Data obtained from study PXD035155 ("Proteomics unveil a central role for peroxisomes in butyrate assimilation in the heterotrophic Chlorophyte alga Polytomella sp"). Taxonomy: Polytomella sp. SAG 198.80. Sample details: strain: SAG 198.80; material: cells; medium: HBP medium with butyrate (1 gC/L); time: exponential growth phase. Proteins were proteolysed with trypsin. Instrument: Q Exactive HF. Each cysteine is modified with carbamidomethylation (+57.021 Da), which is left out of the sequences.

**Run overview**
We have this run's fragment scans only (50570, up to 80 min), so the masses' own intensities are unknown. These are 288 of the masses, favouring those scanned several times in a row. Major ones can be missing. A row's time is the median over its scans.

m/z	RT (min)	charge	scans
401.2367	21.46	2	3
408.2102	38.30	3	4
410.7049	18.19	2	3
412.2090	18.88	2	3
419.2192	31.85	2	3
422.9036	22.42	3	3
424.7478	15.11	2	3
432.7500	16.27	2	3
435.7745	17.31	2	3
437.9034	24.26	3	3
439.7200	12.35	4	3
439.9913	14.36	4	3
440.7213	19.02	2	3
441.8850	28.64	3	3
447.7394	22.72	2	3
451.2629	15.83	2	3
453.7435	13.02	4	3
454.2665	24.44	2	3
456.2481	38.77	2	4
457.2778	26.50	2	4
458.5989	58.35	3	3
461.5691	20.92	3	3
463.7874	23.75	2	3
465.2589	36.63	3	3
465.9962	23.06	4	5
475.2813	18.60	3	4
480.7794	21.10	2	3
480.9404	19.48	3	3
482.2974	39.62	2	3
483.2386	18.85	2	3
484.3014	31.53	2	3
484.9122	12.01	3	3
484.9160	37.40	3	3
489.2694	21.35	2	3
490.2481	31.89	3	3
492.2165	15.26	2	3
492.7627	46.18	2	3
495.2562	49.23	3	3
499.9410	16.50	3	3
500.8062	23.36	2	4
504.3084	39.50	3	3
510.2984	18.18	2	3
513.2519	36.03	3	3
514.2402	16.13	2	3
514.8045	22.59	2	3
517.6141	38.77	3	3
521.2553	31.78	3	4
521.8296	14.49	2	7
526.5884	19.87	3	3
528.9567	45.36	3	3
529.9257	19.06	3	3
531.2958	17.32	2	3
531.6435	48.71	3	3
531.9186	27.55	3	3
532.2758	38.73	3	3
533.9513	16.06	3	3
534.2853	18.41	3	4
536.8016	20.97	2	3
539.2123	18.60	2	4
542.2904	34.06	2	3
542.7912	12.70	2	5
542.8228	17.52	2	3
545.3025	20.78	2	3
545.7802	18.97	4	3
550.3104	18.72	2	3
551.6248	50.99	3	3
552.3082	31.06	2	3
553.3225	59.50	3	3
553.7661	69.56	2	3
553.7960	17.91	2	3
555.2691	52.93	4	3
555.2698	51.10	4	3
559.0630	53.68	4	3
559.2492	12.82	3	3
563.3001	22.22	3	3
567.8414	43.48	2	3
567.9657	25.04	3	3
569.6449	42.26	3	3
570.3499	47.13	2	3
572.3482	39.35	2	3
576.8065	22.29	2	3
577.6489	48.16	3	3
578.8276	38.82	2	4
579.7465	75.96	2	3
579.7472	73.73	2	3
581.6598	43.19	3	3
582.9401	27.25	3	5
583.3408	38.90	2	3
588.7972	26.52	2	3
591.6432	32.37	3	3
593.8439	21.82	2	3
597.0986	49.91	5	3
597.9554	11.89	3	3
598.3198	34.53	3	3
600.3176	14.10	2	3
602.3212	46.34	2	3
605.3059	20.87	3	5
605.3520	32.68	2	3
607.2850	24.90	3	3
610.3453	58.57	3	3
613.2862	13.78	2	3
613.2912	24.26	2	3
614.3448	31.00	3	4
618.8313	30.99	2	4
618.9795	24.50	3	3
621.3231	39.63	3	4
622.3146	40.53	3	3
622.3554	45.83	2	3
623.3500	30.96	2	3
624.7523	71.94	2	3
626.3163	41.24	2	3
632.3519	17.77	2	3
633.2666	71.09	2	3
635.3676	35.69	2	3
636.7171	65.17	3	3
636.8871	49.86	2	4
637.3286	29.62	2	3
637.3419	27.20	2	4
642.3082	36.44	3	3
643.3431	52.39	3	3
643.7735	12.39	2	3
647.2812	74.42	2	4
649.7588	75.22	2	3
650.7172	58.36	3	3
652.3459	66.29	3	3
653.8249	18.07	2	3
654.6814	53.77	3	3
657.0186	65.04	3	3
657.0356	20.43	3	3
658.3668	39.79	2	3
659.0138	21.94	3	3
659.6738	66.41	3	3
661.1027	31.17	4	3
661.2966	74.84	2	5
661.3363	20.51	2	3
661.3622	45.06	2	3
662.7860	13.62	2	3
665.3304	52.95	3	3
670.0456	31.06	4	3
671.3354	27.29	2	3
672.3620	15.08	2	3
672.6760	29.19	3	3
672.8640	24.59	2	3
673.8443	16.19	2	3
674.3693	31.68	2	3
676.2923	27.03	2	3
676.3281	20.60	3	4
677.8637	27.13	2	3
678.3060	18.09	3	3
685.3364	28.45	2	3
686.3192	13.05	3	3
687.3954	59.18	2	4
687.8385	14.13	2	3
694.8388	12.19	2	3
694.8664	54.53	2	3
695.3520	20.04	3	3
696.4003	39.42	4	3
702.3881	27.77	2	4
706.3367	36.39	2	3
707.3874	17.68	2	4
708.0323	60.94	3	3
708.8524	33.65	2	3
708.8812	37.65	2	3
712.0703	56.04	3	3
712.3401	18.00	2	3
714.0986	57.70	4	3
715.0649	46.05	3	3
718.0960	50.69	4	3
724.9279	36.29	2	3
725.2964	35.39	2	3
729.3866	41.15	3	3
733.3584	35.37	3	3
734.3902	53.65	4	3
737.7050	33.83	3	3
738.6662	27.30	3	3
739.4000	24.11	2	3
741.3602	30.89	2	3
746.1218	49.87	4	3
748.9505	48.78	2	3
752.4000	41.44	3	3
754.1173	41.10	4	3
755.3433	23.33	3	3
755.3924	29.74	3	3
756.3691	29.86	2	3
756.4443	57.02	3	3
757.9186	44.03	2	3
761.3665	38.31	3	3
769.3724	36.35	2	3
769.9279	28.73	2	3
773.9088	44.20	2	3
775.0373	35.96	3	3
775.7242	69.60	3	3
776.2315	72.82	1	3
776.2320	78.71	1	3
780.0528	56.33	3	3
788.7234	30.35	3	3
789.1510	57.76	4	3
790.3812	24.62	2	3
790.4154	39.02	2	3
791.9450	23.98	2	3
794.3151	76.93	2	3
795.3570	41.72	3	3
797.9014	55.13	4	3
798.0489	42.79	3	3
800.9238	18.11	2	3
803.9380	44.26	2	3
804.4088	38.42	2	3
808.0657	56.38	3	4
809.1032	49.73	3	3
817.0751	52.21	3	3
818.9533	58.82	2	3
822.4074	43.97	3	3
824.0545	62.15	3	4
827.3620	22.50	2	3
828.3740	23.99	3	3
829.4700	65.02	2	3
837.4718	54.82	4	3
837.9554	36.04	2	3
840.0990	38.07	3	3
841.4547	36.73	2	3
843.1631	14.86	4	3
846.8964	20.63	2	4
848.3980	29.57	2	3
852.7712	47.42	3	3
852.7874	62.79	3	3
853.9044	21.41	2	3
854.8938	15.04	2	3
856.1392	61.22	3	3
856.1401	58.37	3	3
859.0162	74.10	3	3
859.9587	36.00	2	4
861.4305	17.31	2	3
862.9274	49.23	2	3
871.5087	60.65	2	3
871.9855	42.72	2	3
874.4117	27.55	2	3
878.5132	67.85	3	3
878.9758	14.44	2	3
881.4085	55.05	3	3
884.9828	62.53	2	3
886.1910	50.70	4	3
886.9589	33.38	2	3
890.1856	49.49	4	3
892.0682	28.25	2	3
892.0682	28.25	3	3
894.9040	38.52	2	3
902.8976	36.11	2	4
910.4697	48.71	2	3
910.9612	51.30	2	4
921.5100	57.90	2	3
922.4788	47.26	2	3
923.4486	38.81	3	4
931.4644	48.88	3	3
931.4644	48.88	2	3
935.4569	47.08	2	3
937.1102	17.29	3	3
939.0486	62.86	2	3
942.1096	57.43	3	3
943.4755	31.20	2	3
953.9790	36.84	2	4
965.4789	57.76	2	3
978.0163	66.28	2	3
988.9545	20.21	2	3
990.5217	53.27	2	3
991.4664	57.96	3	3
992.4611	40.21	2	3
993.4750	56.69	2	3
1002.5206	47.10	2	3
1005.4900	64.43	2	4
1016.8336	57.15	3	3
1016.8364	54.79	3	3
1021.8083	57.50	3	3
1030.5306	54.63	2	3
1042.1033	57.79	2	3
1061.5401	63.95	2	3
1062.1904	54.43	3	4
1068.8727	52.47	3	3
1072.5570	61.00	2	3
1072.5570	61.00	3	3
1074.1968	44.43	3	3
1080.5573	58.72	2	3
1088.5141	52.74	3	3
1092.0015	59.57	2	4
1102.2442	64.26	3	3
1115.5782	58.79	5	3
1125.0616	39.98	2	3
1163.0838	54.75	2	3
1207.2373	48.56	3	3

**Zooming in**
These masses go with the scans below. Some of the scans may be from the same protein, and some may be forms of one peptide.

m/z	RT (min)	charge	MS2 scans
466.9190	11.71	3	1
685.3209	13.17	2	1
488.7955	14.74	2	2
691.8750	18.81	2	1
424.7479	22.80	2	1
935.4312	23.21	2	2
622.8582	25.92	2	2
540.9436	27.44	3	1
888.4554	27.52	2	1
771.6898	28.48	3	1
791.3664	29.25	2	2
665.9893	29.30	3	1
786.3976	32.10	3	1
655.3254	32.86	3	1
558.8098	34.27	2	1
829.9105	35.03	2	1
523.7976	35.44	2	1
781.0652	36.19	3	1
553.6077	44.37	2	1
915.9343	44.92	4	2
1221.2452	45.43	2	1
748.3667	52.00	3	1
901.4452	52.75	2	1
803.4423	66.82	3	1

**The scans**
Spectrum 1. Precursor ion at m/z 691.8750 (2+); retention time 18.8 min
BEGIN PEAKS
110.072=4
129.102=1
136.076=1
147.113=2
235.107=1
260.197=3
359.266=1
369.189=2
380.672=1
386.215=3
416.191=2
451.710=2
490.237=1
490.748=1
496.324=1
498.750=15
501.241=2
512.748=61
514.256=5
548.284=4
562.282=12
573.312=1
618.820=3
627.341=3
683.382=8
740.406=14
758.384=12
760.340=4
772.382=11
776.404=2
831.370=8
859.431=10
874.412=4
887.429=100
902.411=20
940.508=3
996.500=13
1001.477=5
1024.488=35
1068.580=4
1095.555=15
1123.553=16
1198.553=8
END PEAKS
Annotation: [(147.113, "y(1)"), (260.197, "y(2)"), (359.266, "y(3)"), (496.324, "y(4)"), (627.341, "b(5)"), (758.384, "b(6)"), (887.429, "b(7)"), (1024.488, "b(8)"), (512.748, "b(8)^2"), (1123.553, "b(9)"), (562.282, "b(9)^2"), (618.820, "b(10)^2"), (129.102, "y(1)-H2O"), (1095.555, "y(9)-H2O"), (548.284, "y(9)-H2O^2"), (859.431, "a(7)"), (996.500, "a(8)"), (110.072, "Imm-H")]
Best candidate: IREDLMEHVIK, probability 0.99
Protein: S-adenosylmethionine synthase (PPAR00522_LOCUS7771, A0A7S0YBR9, Polytomella parva)
Likely interfering peptide: RPNDYNAAVAGSLGPTVPNR, 3+, precursor 690.36. Ions: y(3) 386.215, y(6) 683.382, y(7) 740.406, b(6) 760.340, b(7) 831.370, b(8) 902.411, b(9) 1001.477, y(11) 1068.580

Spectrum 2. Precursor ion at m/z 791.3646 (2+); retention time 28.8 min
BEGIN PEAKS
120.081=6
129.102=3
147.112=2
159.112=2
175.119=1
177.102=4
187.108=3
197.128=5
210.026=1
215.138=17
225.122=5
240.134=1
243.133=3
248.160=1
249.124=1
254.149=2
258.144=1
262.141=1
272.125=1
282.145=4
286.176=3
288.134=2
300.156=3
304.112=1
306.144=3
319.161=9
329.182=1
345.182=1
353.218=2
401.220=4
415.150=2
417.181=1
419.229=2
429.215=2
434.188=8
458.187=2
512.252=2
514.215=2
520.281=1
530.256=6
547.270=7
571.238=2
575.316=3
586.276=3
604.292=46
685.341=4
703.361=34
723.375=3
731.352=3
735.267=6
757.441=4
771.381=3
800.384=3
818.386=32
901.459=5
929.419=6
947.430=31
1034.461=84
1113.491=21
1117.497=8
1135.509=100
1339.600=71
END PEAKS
Annotation: [(147.112, "y(1)"), (262.141, "y(2)"), (319.161, "y(3)"), (434.188, "y(4)"), (547.270, "y(5)"), (604.292, "y(6)"), (703.361, "y(7)"), (818.386, "y(8)"), (947.430, "y(9)"), (1034.461, "y(10)"), (1135.509, "y(11)"), (1339.600, "y(13)"), (243.133, "b(2)"), (300.156, "b(3)"), (129.102, "y(1)-H2O"), (586.276, "y(6)-H2O"), (800.384, "y(8)-H2O"), (929.419, "y(9)-H2O"), (1117.497, "y(11)-H2O"), (225.122, "b(2)-H2O"), (282.145, "b(3)-H2O"), (429.215, "b(4)-H2O"), (530.256, "b(5)-H2O"), (215.138, "a(2)"), (249.124, "FT internal"), (272.125, "DVG internal"), (288.134, "GFT-H2O internal"), (306.144, "GFT internal"), (419.229, "IGFT internal"), (120.081, "Imm-F")]
Best candidate: EIGFTSEDVGLDGDK, probability 0.99
Protein: S-adenosylmethionine synthase (PPAR00522_LOCUS7771, A0A7S0YBR9, Polytomella parva)

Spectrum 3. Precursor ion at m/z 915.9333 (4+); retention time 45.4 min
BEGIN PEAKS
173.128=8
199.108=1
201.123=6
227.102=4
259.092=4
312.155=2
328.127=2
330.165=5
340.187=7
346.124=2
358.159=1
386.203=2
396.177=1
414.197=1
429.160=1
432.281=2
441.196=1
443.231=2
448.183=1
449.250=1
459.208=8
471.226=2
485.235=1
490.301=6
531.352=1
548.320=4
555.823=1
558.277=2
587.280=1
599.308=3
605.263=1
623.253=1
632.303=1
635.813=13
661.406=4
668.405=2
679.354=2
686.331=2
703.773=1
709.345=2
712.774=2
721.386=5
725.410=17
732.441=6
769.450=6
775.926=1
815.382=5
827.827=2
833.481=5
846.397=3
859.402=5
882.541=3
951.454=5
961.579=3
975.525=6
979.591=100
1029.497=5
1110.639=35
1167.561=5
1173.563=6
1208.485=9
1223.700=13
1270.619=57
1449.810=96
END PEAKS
Annotation: [(432.281, "y(4)"), (531.352, "y(5)"), (668.405, "y(6)"), (769.450, "y(7)"), (882.541, "y(8)"), (979.591, "y(9)"), (490.301, "y(9)^2"), (1110.639, "y(10)"), (555.823, "y(10)^2"), (1449.810, "y(13)"), (725.410, "y(13)^2"), (775.926, "y(14)^2"), (201.123, "b(2)"), (330.165, "b(3)"), (459.208, "b(4)"), (558.277, "b(5)"), (686.331, "b(7)"), (961.579, "y(9)-H2O"), (312.155, "b(3)-H2O"), (441.196, "b(4)-H2O"), (173.128, "a(2)"), (199.108, "TP internal"), (227.102, "PE internal"), (259.092, "EE internal"), (340.187, "PEL internal"), (346.124, "TDE internal"), (358.159, "EEV internal"), (443.231, "MPLT internal"), (449.250, "PLTH internal"), (471.226, "PELM internal"), (548.320, "PLTHV internal"), (661.406, "PLTHVL internal")]
Best candidate: SLEEVGAGDQGHM(+15.99)FGYATDETPELMPLTHVLATK, probability 0.90
Protein: S-adenosylmethionine synthase (PPAR00522_LOCUS7771, A0A7S0YBR9, Polytomella parva)

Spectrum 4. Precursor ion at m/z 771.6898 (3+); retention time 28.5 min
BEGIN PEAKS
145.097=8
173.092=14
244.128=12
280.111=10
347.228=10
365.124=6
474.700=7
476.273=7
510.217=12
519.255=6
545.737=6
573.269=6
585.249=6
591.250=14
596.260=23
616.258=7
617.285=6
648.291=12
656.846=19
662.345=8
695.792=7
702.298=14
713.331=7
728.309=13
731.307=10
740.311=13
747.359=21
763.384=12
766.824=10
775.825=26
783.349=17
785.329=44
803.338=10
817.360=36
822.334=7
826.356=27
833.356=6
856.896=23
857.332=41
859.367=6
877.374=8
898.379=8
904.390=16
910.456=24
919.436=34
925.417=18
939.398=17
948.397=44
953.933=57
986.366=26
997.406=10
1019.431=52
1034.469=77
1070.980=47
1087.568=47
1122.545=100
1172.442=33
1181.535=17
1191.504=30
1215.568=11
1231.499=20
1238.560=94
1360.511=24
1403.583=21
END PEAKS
Annotation: [(347.228, "y(3)"), (476.273, "y(4)"), (662.345, "y(5)"), (763.384, "y(6)"), (910.456, "y(7)"), (1122.545, "y(9)"), (783.349, "y(13)^2"), (856.896, "y(14)^2"), (925.417, "y(15)^2"), (953.933, "y(16)^2"), (1070.980, "y(18)^2"), (173.092, "b(2)"), (244.128, "b(3)"), (1191.504, "b(11)"), (596.260, "b(11)^2"), (1403.583, "b(13)"), (702.298, "b(13)^2"), (775.825, "b(14)^2"), (826.356, "b(15)^2"), (766.824, "b(14)-H2O^2"), (817.360, "b(15)-H2O^2"), (145.097, "a(2)")]
Best candidate: TAAYGHFGRDDPDFTWETVK, probability 0.99
Protein: S-adenosylmethionine synthase (PPAR00522_LOCUS7771, A0A7S0YBR9, Polytomella parva)

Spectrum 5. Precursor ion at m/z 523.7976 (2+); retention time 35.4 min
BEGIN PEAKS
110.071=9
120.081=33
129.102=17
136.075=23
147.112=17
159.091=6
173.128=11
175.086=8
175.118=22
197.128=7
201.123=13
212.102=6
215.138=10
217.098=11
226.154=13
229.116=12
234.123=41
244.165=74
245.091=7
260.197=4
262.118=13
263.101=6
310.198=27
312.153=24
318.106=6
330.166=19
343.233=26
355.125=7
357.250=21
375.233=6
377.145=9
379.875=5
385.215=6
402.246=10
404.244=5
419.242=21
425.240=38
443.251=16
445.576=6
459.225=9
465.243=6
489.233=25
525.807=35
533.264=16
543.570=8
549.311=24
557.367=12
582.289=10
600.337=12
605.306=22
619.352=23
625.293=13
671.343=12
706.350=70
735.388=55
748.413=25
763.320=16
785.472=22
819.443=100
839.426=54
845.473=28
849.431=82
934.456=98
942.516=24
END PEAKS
Annotation: [(147.112, "y(1)"), (244.165, "y(2)"), (343.233, "y(3)"), (557.367, "y(5)"), (785.472, "y(7)"), (262.118, "b(2)"), (377.145, "b(3)"), (129.102, "y(1)-H2O"), (226.154, "y(2)-H2O"), (245.091, "b(2)-NH3"), (234.123, "a(2)"), (120.081, "Imm-F")]
Best candidate: NFDLTIVPK, probability 0.99
Protein: FACT complex subunit (PPAR00522_LOCUS13230, A0A7S0YM98, Polytomella parva)

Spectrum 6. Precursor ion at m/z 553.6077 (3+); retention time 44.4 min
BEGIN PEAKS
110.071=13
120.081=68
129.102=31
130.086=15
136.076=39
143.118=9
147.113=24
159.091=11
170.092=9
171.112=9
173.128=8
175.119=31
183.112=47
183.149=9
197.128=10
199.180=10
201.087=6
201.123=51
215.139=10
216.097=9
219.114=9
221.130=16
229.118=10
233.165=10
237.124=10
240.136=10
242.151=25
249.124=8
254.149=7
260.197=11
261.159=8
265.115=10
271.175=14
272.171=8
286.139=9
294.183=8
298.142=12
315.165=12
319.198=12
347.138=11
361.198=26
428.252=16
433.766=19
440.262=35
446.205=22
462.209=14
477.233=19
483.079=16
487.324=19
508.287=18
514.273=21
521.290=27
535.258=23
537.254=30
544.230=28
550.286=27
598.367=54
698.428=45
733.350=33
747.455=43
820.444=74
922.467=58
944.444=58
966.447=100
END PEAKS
Annotation: [(147.113, "y(1)"), (319.198, "y(3)"), (521.290, "y(5)"), (820.444, "y(8)"), (216.097, "b(2)"), (347.138, "b(3)"), (446.205, "b(4)"), (129.102, "y(1)-H2O"), (130.086, "y(1)-NH3"), (201.123, "y(2)-NH3"), (120.081, "Imm-F")]
Best candidate: TNMVM(+15.99)VFGEITTTAK, probability 0.95
Protein: S-adenosylmethionine synthase (PPAR00522_LOCUS7771, A0A7S0YBR9, Polytomella parva)

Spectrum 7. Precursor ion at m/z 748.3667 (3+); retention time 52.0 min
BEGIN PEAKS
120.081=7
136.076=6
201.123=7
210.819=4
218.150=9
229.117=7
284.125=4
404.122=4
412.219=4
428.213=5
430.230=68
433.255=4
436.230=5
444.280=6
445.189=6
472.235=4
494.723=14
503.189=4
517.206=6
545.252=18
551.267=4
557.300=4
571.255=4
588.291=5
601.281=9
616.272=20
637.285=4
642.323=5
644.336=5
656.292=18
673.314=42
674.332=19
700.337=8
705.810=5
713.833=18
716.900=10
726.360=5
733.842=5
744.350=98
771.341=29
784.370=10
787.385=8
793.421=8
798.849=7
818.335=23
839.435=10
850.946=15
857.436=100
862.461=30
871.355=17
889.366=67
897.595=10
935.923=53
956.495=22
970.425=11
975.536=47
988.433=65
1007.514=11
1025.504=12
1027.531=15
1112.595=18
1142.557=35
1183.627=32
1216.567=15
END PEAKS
Annotation: [(218.150, "y(2)"), (430.230, "y(4)"), (545.252, "y(5)"), (673.314, "y(6)"), (744.350, "y(7)"), (857.436, "y(8)"), (956.495, "y(9)"), (1027.531, "y(10)"), (1142.557, "y(11)"), (517.206, "b(4)"), (616.272, "b(5)"), (818.335, "b(7)"), (889.366, "b(8)"), (988.433, "b(9)"), (1216.567, "b(11)"), (201.123, "y(2)-NH3"), (412.219, "y(4)-H2O"), (656.292, "y(6)-NH3"), (839.435, "y(8)-H2O"), (871.355, "b(8)-H2O"), (970.425, "b(9)-H2O"), (229.117, "LD internal"), (284.125, "PDA internal"), (404.122, "CDQ internal"), (428.213, "LAQD internal"), (503.189, "CDQV internal")]
Best candidate: LCDQVSDAVLDAVLAQDPDAK, probability 0.98
Protein: S-adenosylmethionine synthase (PPAR00522_LOCUS7771, A0A7S0YBR9, Polytomella parva)

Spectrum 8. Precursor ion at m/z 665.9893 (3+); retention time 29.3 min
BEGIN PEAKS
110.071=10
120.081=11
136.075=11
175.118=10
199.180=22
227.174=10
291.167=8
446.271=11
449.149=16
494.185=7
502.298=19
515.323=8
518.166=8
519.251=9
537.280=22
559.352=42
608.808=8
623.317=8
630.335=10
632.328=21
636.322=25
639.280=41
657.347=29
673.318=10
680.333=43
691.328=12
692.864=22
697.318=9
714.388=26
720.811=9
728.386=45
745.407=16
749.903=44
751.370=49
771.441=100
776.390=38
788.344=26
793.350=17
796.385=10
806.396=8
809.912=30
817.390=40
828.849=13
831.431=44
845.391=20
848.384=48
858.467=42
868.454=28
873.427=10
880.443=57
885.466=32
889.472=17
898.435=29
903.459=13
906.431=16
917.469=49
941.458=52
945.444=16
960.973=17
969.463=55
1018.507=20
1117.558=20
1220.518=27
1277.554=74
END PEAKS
Annotation: [(291.167, "y(3)"), (623.317, "y(7)"), (680.333, "y(8)"), (817.390, "y(9)"), (945.444, "y(11)"), (1220.518, "y(13)"), (1277.554, "y(14)"), (639.280, "y(14)^2"), (720.811, "y(15)^2"), (828.849, "y(17)^2"), (227.174, "b(2)"), (199.180, "a(2)"), (110.071, "Imm-H"), (120.081, "Imm-F"), (136.075, "Imm-Y")]
Best candidate: IIIDTYGGW(+31.99)GAHGGGAFSGK, probability 0.40
Protein: S-adenosylmethionine synthase (PPAR00522_LOCUS7771, A0A7S0YBR9, Polytomella parva), if the peptide is right

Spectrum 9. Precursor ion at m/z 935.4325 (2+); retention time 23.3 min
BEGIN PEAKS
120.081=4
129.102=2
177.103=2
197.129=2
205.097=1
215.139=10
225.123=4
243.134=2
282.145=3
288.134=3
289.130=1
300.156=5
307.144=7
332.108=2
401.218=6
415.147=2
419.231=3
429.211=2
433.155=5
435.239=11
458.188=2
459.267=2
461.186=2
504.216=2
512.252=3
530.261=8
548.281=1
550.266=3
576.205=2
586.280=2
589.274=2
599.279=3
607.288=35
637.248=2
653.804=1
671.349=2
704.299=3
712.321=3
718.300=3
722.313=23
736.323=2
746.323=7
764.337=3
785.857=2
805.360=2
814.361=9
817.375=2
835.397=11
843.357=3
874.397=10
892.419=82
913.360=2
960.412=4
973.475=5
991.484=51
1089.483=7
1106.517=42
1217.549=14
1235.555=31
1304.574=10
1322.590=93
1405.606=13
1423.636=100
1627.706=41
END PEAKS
Compared with scan 2, this peptide measures about 288.14 Da heavier. The peaks in common include scan 2's b(2) and b(3). Shifted by that mass: that scan's y(1) to 435.239 (y(3) here), y(2) to 550.266 (y(4) here), y(3) to 607.288 (y(5) here), y(4) to 722.313 (y(6) here), y(5) to 835.397 (y(7) here).
Annotation: [(307.144, "y(2)"), (435.239, "y(3)"), (550.266, "y(4)"), (607.288, "y(5)"), (722.313, "y(6)"), (835.397, "y(7)"), (892.419, "y(8)"), (991.484, "y(9)"), (1106.517, "y(10)"), (1235.555, "y(11)"), (1322.590, "y(12)"), (1423.636, "y(13)"), (712.321, "y(13)^2"), (785.857, "y(14)^2"), (814.361, "y(15)^2"), (243.134, "b(2)"), (300.156, "b(3)"), (129.102, "y(1)-H2O"), (289.130, "y(2)-H2O"), (589.274, "y(5)-H2O"), (704.299, "y(6)-H2O"), (973.475, "y(9)-H2O"), (1089.483, "y(10)-NH3"), (1217.549, "y(11)-H2O"), (1304.574, "y(12)-H2O"), (805.360, "y(15)-H2O^2"), (225.123, "b(2)-H2O"), (282.145, "b(3)-H2O"), (429.211, "b(4)-H2O"), (530.261, "b(5)-H2O"), (215.139, "a(2)"), (177.103, "GF-CO internal"), (205.097, "GF internal"), (332.108, "SED internal"), (419.231, "IGFT internal"), (433.155, "TSED internal"), (120.081, "Imm-F")]
Best candidate: EIGFTSEDVGLDGDKCK, probability 0.99
Protein: S-adenosylmethionine synthase (PPAR00522_LOCUS7771, A0A7S0YBR9, Polytomella parva)

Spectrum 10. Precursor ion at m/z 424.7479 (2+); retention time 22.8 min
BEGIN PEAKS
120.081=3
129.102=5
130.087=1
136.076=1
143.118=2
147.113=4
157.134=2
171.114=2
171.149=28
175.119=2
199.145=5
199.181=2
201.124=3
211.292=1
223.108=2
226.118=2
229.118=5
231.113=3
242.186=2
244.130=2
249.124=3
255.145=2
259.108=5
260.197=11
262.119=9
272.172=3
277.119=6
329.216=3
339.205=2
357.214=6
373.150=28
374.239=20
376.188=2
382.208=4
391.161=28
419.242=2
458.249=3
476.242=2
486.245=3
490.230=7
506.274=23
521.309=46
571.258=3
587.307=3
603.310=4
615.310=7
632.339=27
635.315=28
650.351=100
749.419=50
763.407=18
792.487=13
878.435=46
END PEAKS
Annotation: [(147.113, "y(1)"), (260.197, "y(2)"), (374.239, "y(3)"), (521.309, "y(4)"), (650.351, "y(5)"), (749.419, "y(6)"), (199.145, "b(2)"), (129.102, "y(1)-H2O"), (130.087, "y(1)-NH3"), (242.186, "y(2)-H2O"), (357.214, "y(3)-NH3"), (632.339, "y(5)-H2O"), (171.149, "a(2)"), (201.124, "VE-CO internal"), (229.118, "VE internal"), (249.124, "EF-CO internal"), (259.108, "EF-H2O internal"), (262.119, "FN internal"), (277.119, "EF internal"), (373.150, "EFN-H2O internal"), (376.188, "VEF internal"), (391.161, "EFN internal"), (490.230, "VEFN internal"), (120.081, "Imm-F")]
Best candidate: VVEFNLK, probability 0.99
Protein: Isopropylmalate dehydrogenase-like domain-containing protein (PPAR00522_LOCUS9329, A0A7S0V153, Polytomella parva)
Likely interfering peptide: VALLDKESFPR, 3+, precursor 425.58. Ions: b(2) 171.114, y(1) 175.119, y(2) 272.172, y(3) 419.242, y(4) 506.274, y(5) 635.315, y(6) 763.407, y(7) 878.435

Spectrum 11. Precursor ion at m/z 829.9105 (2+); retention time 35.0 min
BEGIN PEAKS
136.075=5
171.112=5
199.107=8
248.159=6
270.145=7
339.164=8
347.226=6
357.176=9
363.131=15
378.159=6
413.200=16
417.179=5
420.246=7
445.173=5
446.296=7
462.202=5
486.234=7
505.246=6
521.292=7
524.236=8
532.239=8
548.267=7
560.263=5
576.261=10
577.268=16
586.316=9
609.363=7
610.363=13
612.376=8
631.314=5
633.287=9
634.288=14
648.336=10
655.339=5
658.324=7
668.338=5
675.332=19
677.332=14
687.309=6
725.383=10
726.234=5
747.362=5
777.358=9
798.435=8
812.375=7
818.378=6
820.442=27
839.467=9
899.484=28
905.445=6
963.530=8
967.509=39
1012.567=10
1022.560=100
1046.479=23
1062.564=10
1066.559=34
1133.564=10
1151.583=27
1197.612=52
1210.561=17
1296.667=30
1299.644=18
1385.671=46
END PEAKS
Annotation: [(420.246, "y(4)"), (521.292, "y(5)"), (820.442, "y(8)"), (967.509, "y(9)"), (1066.559, "y(10)"), (1197.612, "y(11)"), (1296.667, "y(12)"), (363.131, "b(3)"), (462.202, "b(4)"), (445.173, "b(4)-NH3")]
Best candidate: TNM(+15.99)VMVFGEITTTAK, probability 0.99
Protein: S-adenosylmethionine synthase (PPAR00522_LOCUS7771, A0A7S0YBR9, Polytomella parva)

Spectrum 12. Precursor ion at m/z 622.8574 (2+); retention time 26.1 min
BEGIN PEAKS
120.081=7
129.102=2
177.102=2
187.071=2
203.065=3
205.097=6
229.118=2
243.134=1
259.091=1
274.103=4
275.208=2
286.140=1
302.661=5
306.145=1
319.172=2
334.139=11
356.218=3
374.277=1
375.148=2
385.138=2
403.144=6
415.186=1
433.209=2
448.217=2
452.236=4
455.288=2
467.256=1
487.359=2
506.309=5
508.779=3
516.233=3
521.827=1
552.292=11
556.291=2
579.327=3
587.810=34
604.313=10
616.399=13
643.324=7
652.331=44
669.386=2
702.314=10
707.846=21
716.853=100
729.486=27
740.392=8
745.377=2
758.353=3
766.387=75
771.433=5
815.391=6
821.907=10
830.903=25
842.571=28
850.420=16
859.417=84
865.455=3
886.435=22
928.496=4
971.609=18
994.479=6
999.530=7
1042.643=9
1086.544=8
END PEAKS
Annotation: [(275.208, "y(2)"), (374.277, "y(3)"), (487.359, "y(4)"), (616.399, "y(5)"), (729.486, "y(6)"), (842.571, "y(7)"), (971.609, "y(8)"), (1042.643, "y(9)"), (521.827, "y(9)^2"), (203.065, "b(2)"), (274.103, "b(3)"), (403.144, "b(4)"), (516.233, "b(5)"), (758.353, "b(7)"), (129.102, "y(1)-H2O"), (385.138, "b(4)-H2O"), (375.148, "a(4)")]
Best candidate: SDAEILEIVKK, probability 0.99
Protein: S-adenosylmethionine synthase (PPAR00522_LOCUS7771, A0A7S0YBR9, Polytomella parva)

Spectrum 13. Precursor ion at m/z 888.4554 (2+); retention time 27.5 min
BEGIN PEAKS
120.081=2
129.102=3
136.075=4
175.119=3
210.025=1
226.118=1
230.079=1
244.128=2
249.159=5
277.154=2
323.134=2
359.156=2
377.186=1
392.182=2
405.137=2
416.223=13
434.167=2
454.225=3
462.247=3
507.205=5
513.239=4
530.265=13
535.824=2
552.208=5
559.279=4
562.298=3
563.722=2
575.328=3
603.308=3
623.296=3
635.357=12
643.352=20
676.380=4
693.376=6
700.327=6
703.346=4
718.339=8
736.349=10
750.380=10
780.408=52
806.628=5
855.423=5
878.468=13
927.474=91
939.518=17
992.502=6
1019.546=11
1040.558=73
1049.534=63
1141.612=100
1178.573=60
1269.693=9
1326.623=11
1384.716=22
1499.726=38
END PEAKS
Annotation: [(175.119, "y(1)"), (416.223, "y(4)"), (530.265, "y(5)"), (643.352, "y(6)"), (780.408, "y(7)"), (927.474, "y(8)"), (1040.558, "y(9)"), (1141.612, "y(10)"), (1269.693, "y(11)"), (635.357, "y(11)^2"), (1384.716, "y(12)"), (750.380, "y(13)^2"), (277.154, "b(2)"), (392.182, "b(3)"), (507.205, "b(4)"), (736.349, "b(6)"), (513.239, "y(5)-NH3"), (562.298, "y(10)-H2O^2"), (718.339, "b(6)-H2O"), (249.159, "a(2)"), (244.128, "DK internal"), (359.156, "DDK internal"), (462.247, "HLNP internal"), (120.081, "Imm-F"), (136.075, "Imm-Y")]
Best candidate: YLDDKTIFHLNPSGR, probability 0.99
Protein: S-adenosylmethionine synthase (PPAR00522_LOCUS7771, A0A7S0YBR9, Polytomella parva)

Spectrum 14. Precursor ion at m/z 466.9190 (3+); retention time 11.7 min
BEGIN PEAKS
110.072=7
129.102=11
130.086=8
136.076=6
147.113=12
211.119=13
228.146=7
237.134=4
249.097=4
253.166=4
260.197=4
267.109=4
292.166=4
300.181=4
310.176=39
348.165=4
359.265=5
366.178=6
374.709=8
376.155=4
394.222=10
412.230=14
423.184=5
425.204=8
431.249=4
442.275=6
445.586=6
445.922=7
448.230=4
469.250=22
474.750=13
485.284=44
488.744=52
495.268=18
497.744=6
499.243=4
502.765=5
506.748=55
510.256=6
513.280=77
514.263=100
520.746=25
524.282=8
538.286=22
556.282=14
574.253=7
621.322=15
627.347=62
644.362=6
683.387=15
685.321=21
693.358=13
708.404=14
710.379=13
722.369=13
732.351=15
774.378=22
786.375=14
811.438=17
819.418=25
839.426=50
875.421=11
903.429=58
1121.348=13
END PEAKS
Relative to scan 1, the neutral mass is about 16.00 Da heavier. Recurring here: scan 1's b(5), y(1), y(2) and y(3). Shifted by that mass, divided by the ion's charge: that scan's b(6) to 774.378, b(7) to 903.429, b(8)^2 to 520.746.
Annotation: [(147.113, "y(1)"), (260.197, "y(2)"), (359.265, "y(3)"), (514.263, "b(4)"), (627.347, "b(5)"), (774.378, "b(6)"), (903.429, "b(7)"), (520.746, "b(8)^2"), (129.102, "y(1)-H2O"), (130.086, "y(1)-NH3"), (708.404, "y(6)-CH4SO"), (556.282, "y(9)-H2O^2"), (253.166, "b(2)-NH3"), (710.379, "b(6)-CH4SO"), (839.426, "b(7)-CH4SO"), (445.586, "precursor-CH4SO^3"), (348.165, "EHV-H2O internal"), (366.178, "EHV internal"), (376.155, "DLM(+15.99) internal"), (110.072, "Imm-H"), (445.922, "precursor-CH4SO^3 M+1")]
Best candidate: IREDLM(+15.99)EHVIK, probability 0.99
Protein: S-adenosylmethionine synthase (PPAR00522_LOCUS7771, A0A7S0YBR9, Polytomella parva)

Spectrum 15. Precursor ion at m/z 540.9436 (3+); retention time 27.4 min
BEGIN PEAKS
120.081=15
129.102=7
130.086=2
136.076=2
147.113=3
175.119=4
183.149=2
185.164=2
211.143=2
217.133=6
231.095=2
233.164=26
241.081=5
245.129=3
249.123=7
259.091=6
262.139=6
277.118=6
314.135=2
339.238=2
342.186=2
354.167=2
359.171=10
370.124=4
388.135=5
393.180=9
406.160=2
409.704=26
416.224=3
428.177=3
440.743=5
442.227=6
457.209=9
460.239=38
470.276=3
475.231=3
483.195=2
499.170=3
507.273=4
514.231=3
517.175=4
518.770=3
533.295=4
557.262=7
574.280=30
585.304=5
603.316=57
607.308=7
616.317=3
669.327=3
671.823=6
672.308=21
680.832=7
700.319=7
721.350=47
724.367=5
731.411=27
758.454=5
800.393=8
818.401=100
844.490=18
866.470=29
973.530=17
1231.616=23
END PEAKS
Annotation: [(147.113, "y(1)"), (262.139, "y(2)"), (393.180, "y(3)"), (603.316, "y(5)"), (731.411, "y(6)"), (844.490, "y(7)"), (973.530, "y(8)"), (1231.616, "y(10)"), (616.317, "y(10)^2"), (680.832, "y(11)^2"), (129.102, "y(1)-H2O"), (130.086, "y(1)-NH3"), (585.304, "y(5)-H2O"), (607.308, "y(10)-H2O^2"), (671.823, "b(11)-NH3^2"), (233.164, "a(2)"), (339.238, "IKP internal"), (342.186, "PIM internal"), (370.124, "EEE-H2O internal"), (388.135, "EEE internal"), (406.160, "FEE internal"), (457.209, "PIMD internal"), (470.276, "KPIM internal"), (517.175, "EEEE internal"), (120.081, "Imm-F")]
Best candidate: IFEEEEIKPIMDK, probability 0.99
Protein: Proteasome subunit alpha type (PPAR00522_LOCUS1130, A0A7S0YDQ4, Polytomella parva)

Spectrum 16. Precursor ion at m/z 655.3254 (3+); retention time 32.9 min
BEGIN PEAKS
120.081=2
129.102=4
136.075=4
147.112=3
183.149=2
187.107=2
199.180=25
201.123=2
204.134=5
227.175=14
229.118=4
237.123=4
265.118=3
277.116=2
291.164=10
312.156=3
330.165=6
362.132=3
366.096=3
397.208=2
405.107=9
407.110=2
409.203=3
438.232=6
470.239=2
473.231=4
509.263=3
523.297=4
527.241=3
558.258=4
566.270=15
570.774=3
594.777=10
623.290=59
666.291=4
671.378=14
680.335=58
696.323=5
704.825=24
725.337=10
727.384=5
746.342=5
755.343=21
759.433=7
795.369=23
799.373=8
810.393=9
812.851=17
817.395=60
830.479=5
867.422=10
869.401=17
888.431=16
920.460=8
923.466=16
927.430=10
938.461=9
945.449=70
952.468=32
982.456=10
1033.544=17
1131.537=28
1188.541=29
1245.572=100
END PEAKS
Annotation: [(147.112, "y(1)"), (204.134, "y(2)"), (291.164, "y(3)"), (438.232, "y(4)"), (509.263, "y(5)"), (312.156, "y(7)^2"), (680.335, "y(8)"), (817.395, "y(9)"), (409.203, "y(9)^2"), (888.431, "y(10)"), (945.449, "y(11)"), (473.231, "y(11)^2"), (1131.537, "y(12)"), (566.270, "y(12)^2"), (1188.541, "y(13)"), (594.777, "y(13)^2"), (1245.572, "y(14)"), (623.290, "y(14)^2"), (704.825, "y(15)^2"), (755.343, "y(16)^2"), (812.851, "y(17)^2"), (869.401, "y(18)^2"), (227.175, "b(2)"), (129.102, "y(1)-H2O"), (187.107, "y(2)-NH3"), (799.373, "y(9)-H2O"), (927.430, "y(11)-H2O"), (746.342, "y(16)-H2O^2"), (199.180, "a(2)"), (201.123, "ID-CO internal"), (229.118, "ID internal"), (237.123, "TY-CO internal"), (265.118, "TY internal"), (330.165, "IDT internal"), (120.081, "Imm-F"), (136.075, "Imm-Y")]
Best candidate: IIIDTYGGWGAHGGGAFSGK, probability 0.99
Protein: S-adenosylmethionine synthase (PPAR00522_LOCUS7771, A0A7S0YBR9, Polytomella parva)

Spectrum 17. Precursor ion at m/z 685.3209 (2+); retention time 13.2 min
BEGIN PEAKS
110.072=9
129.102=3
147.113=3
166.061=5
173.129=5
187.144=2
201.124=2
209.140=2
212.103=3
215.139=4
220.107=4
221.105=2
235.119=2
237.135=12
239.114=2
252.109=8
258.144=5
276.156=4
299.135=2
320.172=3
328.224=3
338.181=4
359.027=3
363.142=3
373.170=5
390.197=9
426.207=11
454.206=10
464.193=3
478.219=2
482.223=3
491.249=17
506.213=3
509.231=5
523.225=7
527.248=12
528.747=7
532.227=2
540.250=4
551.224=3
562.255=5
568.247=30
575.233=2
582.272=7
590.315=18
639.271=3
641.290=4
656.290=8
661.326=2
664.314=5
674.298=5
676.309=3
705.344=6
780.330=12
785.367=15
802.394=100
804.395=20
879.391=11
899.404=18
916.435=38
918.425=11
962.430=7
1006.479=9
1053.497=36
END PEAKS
Annotation: [(147.113, "y(1)"), (276.156, "y(2)"), (390.197, "y(3)"), (491.249, "y(4)"), (590.315, "y(5)"), (705.344, "y(6)"), (802.394, "y(7)"), (916.435, "y(8)"), (1053.497, "y(9)"), (527.248, "y(9)^2"), (454.206, "b(4)"), (568.247, "b(5)"), (780.330, "b(7)"), (879.391, "b(8)"), (129.102, "y(1)-H2O"), (258.144, "y(2)-H2O"), (373.170, "y(3)-NH3"), (785.367, "y(7)-NH3"), (899.404, "y(8)-NH3"), (582.272, "y(10)-H2O^2"), (299.135, "b(3)-H2O"), (551.224, "b(5)-NH3"), (962.430, "b(9)-H2O"), (426.207, "a(4)"), (540.250, "a(5)"), (676.309, "precursor-H2O^2"), (173.129, "VT-CO internal"), (201.124, "VT internal"), (212.103, "NP internal"), (252.109, "HN internal"), (656.290, "PDVTNE internal"), (110.072, "Imm-H")]
Best candidate: STQHNPDVTNEK, probability 0.99
Protein: S-adenosylmethionine synthase (PPAR00522_LOCUS7771, A0A7S0YBR9, Polytomella parva)

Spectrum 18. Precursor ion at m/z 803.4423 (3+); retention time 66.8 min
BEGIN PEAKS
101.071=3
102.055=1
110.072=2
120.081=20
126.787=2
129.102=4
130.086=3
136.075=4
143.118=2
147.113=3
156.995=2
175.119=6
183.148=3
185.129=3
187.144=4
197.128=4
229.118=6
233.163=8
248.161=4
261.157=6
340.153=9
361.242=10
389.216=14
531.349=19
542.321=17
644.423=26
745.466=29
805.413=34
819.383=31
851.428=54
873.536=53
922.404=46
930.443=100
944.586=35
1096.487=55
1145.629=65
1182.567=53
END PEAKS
Annotation: [(147.113, "y(1)"), (248.161, "y(2)"), (361.242, "y(3)"), (531.349, "y(5)"), (644.423, "y(6)"), (873.536, "y(9)"), (944.586, "y(10)"), (261.157, "b(2)"), (389.216, "b(3)"), (851.428, "b(7)"), (129.102, "y(1)-H2O"), (130.086, "y(1)-NH3"), (233.163, "a(2)"), (101.071, "Imm-Q"), (102.055, "Imm-E"), (120.081, "Imm-F"), (136.075, "Imm-Y")]
Best candidate: LFQVEYAVEAISNAGATIGILTK, probability 0.90
Protein: Proteasome subunit alpha type (PPAR00522_LOCUS1130, A0A7S0YDQ4, Polytomella parva)

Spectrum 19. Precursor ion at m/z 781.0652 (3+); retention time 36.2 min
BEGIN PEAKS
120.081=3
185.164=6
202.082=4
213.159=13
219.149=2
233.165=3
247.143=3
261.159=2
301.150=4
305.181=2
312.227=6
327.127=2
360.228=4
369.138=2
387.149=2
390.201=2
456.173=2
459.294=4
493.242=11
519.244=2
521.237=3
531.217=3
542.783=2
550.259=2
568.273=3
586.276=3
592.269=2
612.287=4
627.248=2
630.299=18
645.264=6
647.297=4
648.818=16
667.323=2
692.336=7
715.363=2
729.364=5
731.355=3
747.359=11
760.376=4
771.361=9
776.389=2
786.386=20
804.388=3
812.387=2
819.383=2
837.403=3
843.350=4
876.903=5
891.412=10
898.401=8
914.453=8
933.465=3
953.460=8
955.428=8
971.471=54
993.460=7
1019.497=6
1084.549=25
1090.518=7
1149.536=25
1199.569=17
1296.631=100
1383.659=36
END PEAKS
Annotation: [(305.181, "y(3)"), (493.242, "y(5)"), (630.299, "y(6)"), (729.364, "y(7)"), (786.386, "y(8)"), (914.453, "y(9)"), (971.471, "y(10)"), (1084.549, "y(11)"), (542.783, "y(11)^2"), (1199.569, "y(12)"), (1296.631, "y(13)"), (648.818, "y(13)^2"), (1383.659, "y(14)"), (692.336, "y(14)^2"), (213.159, "b(2)"), (312.227, "b(3)"), (459.294, "b(4)"), (612.287, "y(6)-H2O"), (953.460, "y(10)-H2O"), (747.359, "y(15)-H2O^2"), (185.164, "a(2)"), (219.149, "VF-CO internal"), (233.165, "FI-CO internal"), (247.143, "VF internal"), (261.159, "FI internal"), (360.228, "LVF internal"), (369.138, "EEQ-H2O internal"), (387.149, "EEQ internal"), (390.201, "FIE internal"), (519.244, "FIEE internal"), (568.273, "PDIGQG internal"), (120.081, "Imm-F")]
Best candidate: VLVFIEEQSPDIGQGVHGMGTK, probability 0.99
Protein: S-adenosylmethionine synthase (PPAR00522_LOCUS7771, A0A7S0YBR9, Polytomella parva)
Likely interfering peptide: SNVIGCLNLADVCK, 2+, precursor 781.89. Ions: b(2) 202.082, b(3) 301.150, y(4) 521.237, y(5) 592.269, y(10) 1149.536

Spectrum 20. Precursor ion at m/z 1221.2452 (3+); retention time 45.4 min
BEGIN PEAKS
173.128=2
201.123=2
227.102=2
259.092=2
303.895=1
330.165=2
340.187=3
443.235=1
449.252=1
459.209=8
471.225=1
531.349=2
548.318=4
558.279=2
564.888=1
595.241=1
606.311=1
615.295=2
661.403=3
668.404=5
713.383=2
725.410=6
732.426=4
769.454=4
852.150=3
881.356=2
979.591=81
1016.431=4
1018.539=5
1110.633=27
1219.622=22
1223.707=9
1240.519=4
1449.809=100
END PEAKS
Annotation: [(531.349, "y(5)"), (668.404, "y(6)"), (769.454, "y(7)"), (979.591, "y(9)"), (1110.633, "y(10)"), (1223.707, "y(11)"), (1449.809, "y(13)"), (725.410, "y(13)^2"), (201.123, "b(2)"), (330.165, "b(3)"), (459.209, "b(4)"), (558.279, "b(5)"), (615.295, "b(6)"), (173.128, "a(2)"), (227.102, "PE internal"), (259.092, "EE internal"), (340.187, "PEL internal"), (449.252, "PLTH internal"), (471.225, "PELM internal"), (548.318, "PLTHV internal"), (661.403, "PLTHVL internal")]
Best candidate: SLEEVGAGDQGHM(+15.99)FGYATDETPELMPLTHVLATK picked at isotope +1, probability 0.85
Protein: S-adenosylmethionine synthase (PPAR00522_LOCUS7771, A0A7S0YBR9, Polytomella parva)

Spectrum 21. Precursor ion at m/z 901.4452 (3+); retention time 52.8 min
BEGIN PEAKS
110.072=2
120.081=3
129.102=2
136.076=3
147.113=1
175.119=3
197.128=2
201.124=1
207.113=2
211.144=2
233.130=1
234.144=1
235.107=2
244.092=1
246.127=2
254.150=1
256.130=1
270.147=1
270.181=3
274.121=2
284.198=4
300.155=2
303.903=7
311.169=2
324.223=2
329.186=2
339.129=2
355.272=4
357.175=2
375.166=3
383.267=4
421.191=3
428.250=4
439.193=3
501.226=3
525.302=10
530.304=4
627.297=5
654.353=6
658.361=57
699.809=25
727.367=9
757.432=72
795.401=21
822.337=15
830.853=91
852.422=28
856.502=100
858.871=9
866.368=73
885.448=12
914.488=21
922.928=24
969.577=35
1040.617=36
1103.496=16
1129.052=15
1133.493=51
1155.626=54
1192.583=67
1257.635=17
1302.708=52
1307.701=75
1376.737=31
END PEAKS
Annotation: no assignments
Best candidate: unknown

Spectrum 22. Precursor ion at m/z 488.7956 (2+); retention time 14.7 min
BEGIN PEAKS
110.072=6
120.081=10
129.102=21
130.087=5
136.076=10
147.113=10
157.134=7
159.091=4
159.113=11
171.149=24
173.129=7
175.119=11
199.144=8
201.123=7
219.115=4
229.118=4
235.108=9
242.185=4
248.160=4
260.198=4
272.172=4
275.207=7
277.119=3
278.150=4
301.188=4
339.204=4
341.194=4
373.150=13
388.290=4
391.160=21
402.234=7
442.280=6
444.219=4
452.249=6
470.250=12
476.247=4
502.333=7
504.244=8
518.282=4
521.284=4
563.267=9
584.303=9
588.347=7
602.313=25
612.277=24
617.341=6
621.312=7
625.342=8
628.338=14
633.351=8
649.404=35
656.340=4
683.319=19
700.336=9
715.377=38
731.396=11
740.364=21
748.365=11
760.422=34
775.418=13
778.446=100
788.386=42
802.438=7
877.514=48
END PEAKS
Relative to scan 10, this peptide measures about 128.10 Da heavier. The peaks in common include scan 10's b(2) and y(1). Shifted by that mass: that scan's y(2) to 388.290 (y(3) here), y(3) to 502.333 (y(4) here), y(4) to 649.404 (y(5) here), y(5) to 778.446 (y(6) here), y(6) to 877.514 (y(7) here).
Annotation: [(147.113, "y(1)"), (275.207, "y(2)"), (388.290, "y(3)"), (502.333, "y(4)"), (649.404, "y(5)"), (778.446, "y(6)"), (877.514, "y(7)"), (199.144, "b(2)"), (129.102, "y(1)-H2O"), (130.087, "y(1)-NH3"), (171.149, "a(2)"), (373.150, "EFN-H2O internal"), (391.160, "EFN internal"), (504.244, "EFNL internal"), (120.081, "Imm-F")]
Best candidate: VVEFNLKK, probability 0.99
Protein: Isopropylmalate dehydrogenase-like domain-containing protein (PPAR00522_LOCUS9329, A0A7S0V153, Polytomella parva)

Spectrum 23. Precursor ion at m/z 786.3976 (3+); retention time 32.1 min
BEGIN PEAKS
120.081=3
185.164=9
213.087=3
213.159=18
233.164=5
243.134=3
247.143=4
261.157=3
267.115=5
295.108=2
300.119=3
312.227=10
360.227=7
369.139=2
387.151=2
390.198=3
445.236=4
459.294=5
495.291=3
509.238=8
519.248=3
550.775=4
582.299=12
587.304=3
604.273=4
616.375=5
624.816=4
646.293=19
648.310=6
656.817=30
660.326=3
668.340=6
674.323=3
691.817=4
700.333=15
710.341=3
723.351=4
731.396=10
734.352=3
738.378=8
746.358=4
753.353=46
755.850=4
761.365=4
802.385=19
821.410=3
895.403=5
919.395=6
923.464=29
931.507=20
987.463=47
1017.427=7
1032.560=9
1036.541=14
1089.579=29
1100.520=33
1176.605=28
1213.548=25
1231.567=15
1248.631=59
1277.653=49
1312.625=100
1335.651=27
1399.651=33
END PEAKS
Against scan 19, this peptide measures about 16.00 Da heavier. Shared peaks include scan 19's b(2), b(3) and b(4). Moved by the same mass, divided by the ion's charge: scan 19's y(5) to 509.238, y(6) to 646.293, y(8) to 802.385, y(10) to 987.463, y(11)^2 to 550.775.
Annotation: [(509.238, "y(5)"), (646.293, "y(6)"), (802.385, "y(8)"), (987.463, "y(10)"), (550.775, "y(11)^2"), (1312.625, "y(13)"), (656.817, "y(13)^2"), (1399.651, "y(14)"), (700.333, "y(14)^2"), (213.159, "b(2)"), (312.227, "b(3)"), (459.294, "b(4)"), (445.236, "y(5)-CH4SO"), (582.299, "y(6)-CH4SO"), (923.464, "y(10)-CH4SO"), (1248.631, "y(13)-CH4SO"), (624.816, "y(13)-CH4SO^2"), (648.310, "y(13)-NH3^2"), (1335.651, "y(14)-CH4SO"), (691.817, "y(14)-NH3^2"), (755.850, "y(15)-NH3^2"), (185.164, "a(2)"), (300.119, "SPD internal"), (360.227, "LVF internal"), (369.139, "EEQ-H2O internal"), (387.151, "EEQ internal"), (390.198, "FIE internal"), (120.081, "Imm-F")]
Best candidate: VLVFIEEQSPDIGQGVHGM(+15.99)GTK, probability 0.90
Protein: S-adenosylmethionine synthase (PPAR00522_LOCUS7771, A0A7S0YBR9, Polytomella parva)

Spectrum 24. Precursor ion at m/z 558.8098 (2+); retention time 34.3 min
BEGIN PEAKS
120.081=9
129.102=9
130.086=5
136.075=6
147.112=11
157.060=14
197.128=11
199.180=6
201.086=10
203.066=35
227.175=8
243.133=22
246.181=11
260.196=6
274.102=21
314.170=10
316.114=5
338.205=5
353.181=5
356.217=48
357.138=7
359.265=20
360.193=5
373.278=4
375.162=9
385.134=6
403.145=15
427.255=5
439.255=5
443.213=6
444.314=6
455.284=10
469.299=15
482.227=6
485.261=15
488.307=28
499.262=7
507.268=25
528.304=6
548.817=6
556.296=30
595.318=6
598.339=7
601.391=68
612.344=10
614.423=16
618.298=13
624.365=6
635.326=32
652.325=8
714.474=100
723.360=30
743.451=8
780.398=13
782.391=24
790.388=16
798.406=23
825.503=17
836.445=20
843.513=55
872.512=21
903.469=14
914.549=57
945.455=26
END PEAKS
Compared with scan 12, the neutral mass is about 128.10 Da lighter. Recurring here: that scan's b(2), b(3) and b(4). Moved by the same mass: scan 12's y(2) to 147.112 (y(1) here), y(3) to 246.181 (y(2) here), y(4) to 359.265 (y(3) here), y(5) to 488.307 (y(4) here), y(6) to 601.391 (y(5) here).
Annotation: [(147.112, "y(1)"), (246.181, "y(2)"), (359.265, "y(3)"), (488.307, "y(4)"), (601.391, "y(5)"), (714.474, "y(6)"), (843.513, "y(7)"), (914.549, "y(8)"), (203.066, "b(2)"), (274.102, "b(3)"), (403.145, "b(4)"), (129.102, "y(1)-H2O"), (130.086, "y(1)-NH3"), (825.503, "y(7)-H2O"), (385.134, "b(4)-H2O"), (199.180, "IL-CO internal"), (201.086, "AE internal"), (227.175, "IL internal"), (243.133, "EI internal"), (314.170, "AEI internal"), (316.114, "DAE internal"), (338.205, "EIL-H2O internal"), (356.217, "EIL internal"), (427.255, "AEIL internal"), (455.284, "LEIV internal"), (469.299, "ILEI internal"), (485.261, "EILE internal")]
Best candidate: SDAEILEIVK, probability 0.99
Protein: S-adenosylmethionine synthase (PPAR00522_LOCUS7771, A0A7S0YBR9, Polytomella parva)

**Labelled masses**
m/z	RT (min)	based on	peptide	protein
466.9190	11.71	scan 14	IREDLM(+15.99)EHVIK	S-adenosylmethionine synthase (A0A7S0YBR9)
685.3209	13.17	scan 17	STQHNPDVTNEK	S-adenosylmethionine synthase (A0A7S0YBR9)
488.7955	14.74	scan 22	VVEFNLKK	Isopropylmalate dehydrogenase-like domain-containing protein (A0A7S0V153)
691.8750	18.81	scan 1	IREDLMEHVIK	S-adenosylmethionine synthase (A0A7S0YBR9)
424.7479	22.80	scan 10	VVEFNLK	Isopropylmalate dehydrogenase-like domain-containing protein (A0A7S0V153)
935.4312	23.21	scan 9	EIGFTSEDVGLDGDKCK	S-adenosylmethionine synthase (A0A7S0YBR9)
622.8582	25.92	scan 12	SDAEILEIVKK	S-adenosylmethionine synthase (A0A7S0YBR9)
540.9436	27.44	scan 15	IFEEEEIKPIMDK	Proteasome subunit alpha type (A0A7S0YDQ4)
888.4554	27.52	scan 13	YLDDKTIFHLNPSGR	S-adenosylmethionine synthase (A0A7S0YBR9)
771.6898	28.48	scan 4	TAAYGHFGRDDPDFTWETVK	S-adenosylmethionine synthase (A0A7S0YBR9)
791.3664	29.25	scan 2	EIGFTSEDVGLDGDK	S-adenosylmethionine synthase (A0A7S0YBR9)
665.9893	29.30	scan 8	IIIDTYGGW(+31.99)GAHGGGAFSGK (only a guess)	S-adenosylmethionine synthase (A0A7S0YBR9), if the peptide is right
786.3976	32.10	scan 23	VLVFIEEQSPDIGQGVHGM(+15.99)GTK	S-adenosylmethionine synthase (A0A7S0YBR9)
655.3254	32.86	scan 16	IIIDTYGGWGAHGGGAFSGK	S-adenosylmethionine synthase (A0A7S0YBR9)
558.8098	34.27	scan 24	SDAEILEIVK	S-adenosylmethionine synthase (A0A7S0YBR9)
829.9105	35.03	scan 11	TNM(+15.99)VMVFGEITTTAK	S-adenosylmethionine synthase (A0A7S0YBR9)
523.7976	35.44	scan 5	NFDLTIVPK	FACT complex subunit (A0A7S0YM98)
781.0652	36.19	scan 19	VLVFIEEQSPDIGQGVHGMGTK	S-adenosylmethionine synthase (A0A7S0YBR9)
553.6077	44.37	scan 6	TNMVM(+15.99)VFGEITTTAK	S-adenosylmethionine synthase (A0A7S0YBR9)
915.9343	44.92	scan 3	SLEEVGAGDQGHM(+15.99)FGYATDETPELMPLTHVLATK	S-adenosylmethionine synthase (A0A7S0YBR9)
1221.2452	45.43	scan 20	SLEEVGAGDQGHM(+15.99)FGYATDETPELMPLTHVLATK picked at isotope +1	S-adenosylmethionine synthase (A0A7S0YBR9)
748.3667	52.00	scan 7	LCDQVSDAVLDAVLAQDPDAK	S-adenosylmethionine synthase (A0A7S0YBR9)
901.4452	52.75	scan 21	unknown	-
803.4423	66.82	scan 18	LFQVEYAVEAISNAGATIGILTK	Proteasome subunit alpha type (A0A7S0YDQ4)

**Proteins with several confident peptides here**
- Scans 1, 2, 3, 4, 6, 7, 9, 11, 12, 13, 14, 16, 17, 19, 20, 23 and 24: 13 peptides of S-adenosylmethionine synthase (PPAR00522_LOCUS7771, A0A7S0YBR9, Polytomella parva). These scans cover residues 22-42, 51-65, 78-150, 197-219, 226-240, 257-276, 332-342 and 367-386 of its 389 residues. Scan 8 may belong here too.
- Scans 10 and 22: 2 peptides of Isopropylmalate dehydrogenase-like domain-containing protein (PPAR00522_LOCUS9329, A0A7S0V153, Polytomella parva). These scans cover residues 107-114 of its 133 residues.
- Scans 15 and 18: 2 peptides of Proteasome subunit alpha type (PPAR00522_LOCUS1130, A0A7S0YDQ4, Polytomella parva). These scans cover residues 18-40 and 229-241 of its 258 residues.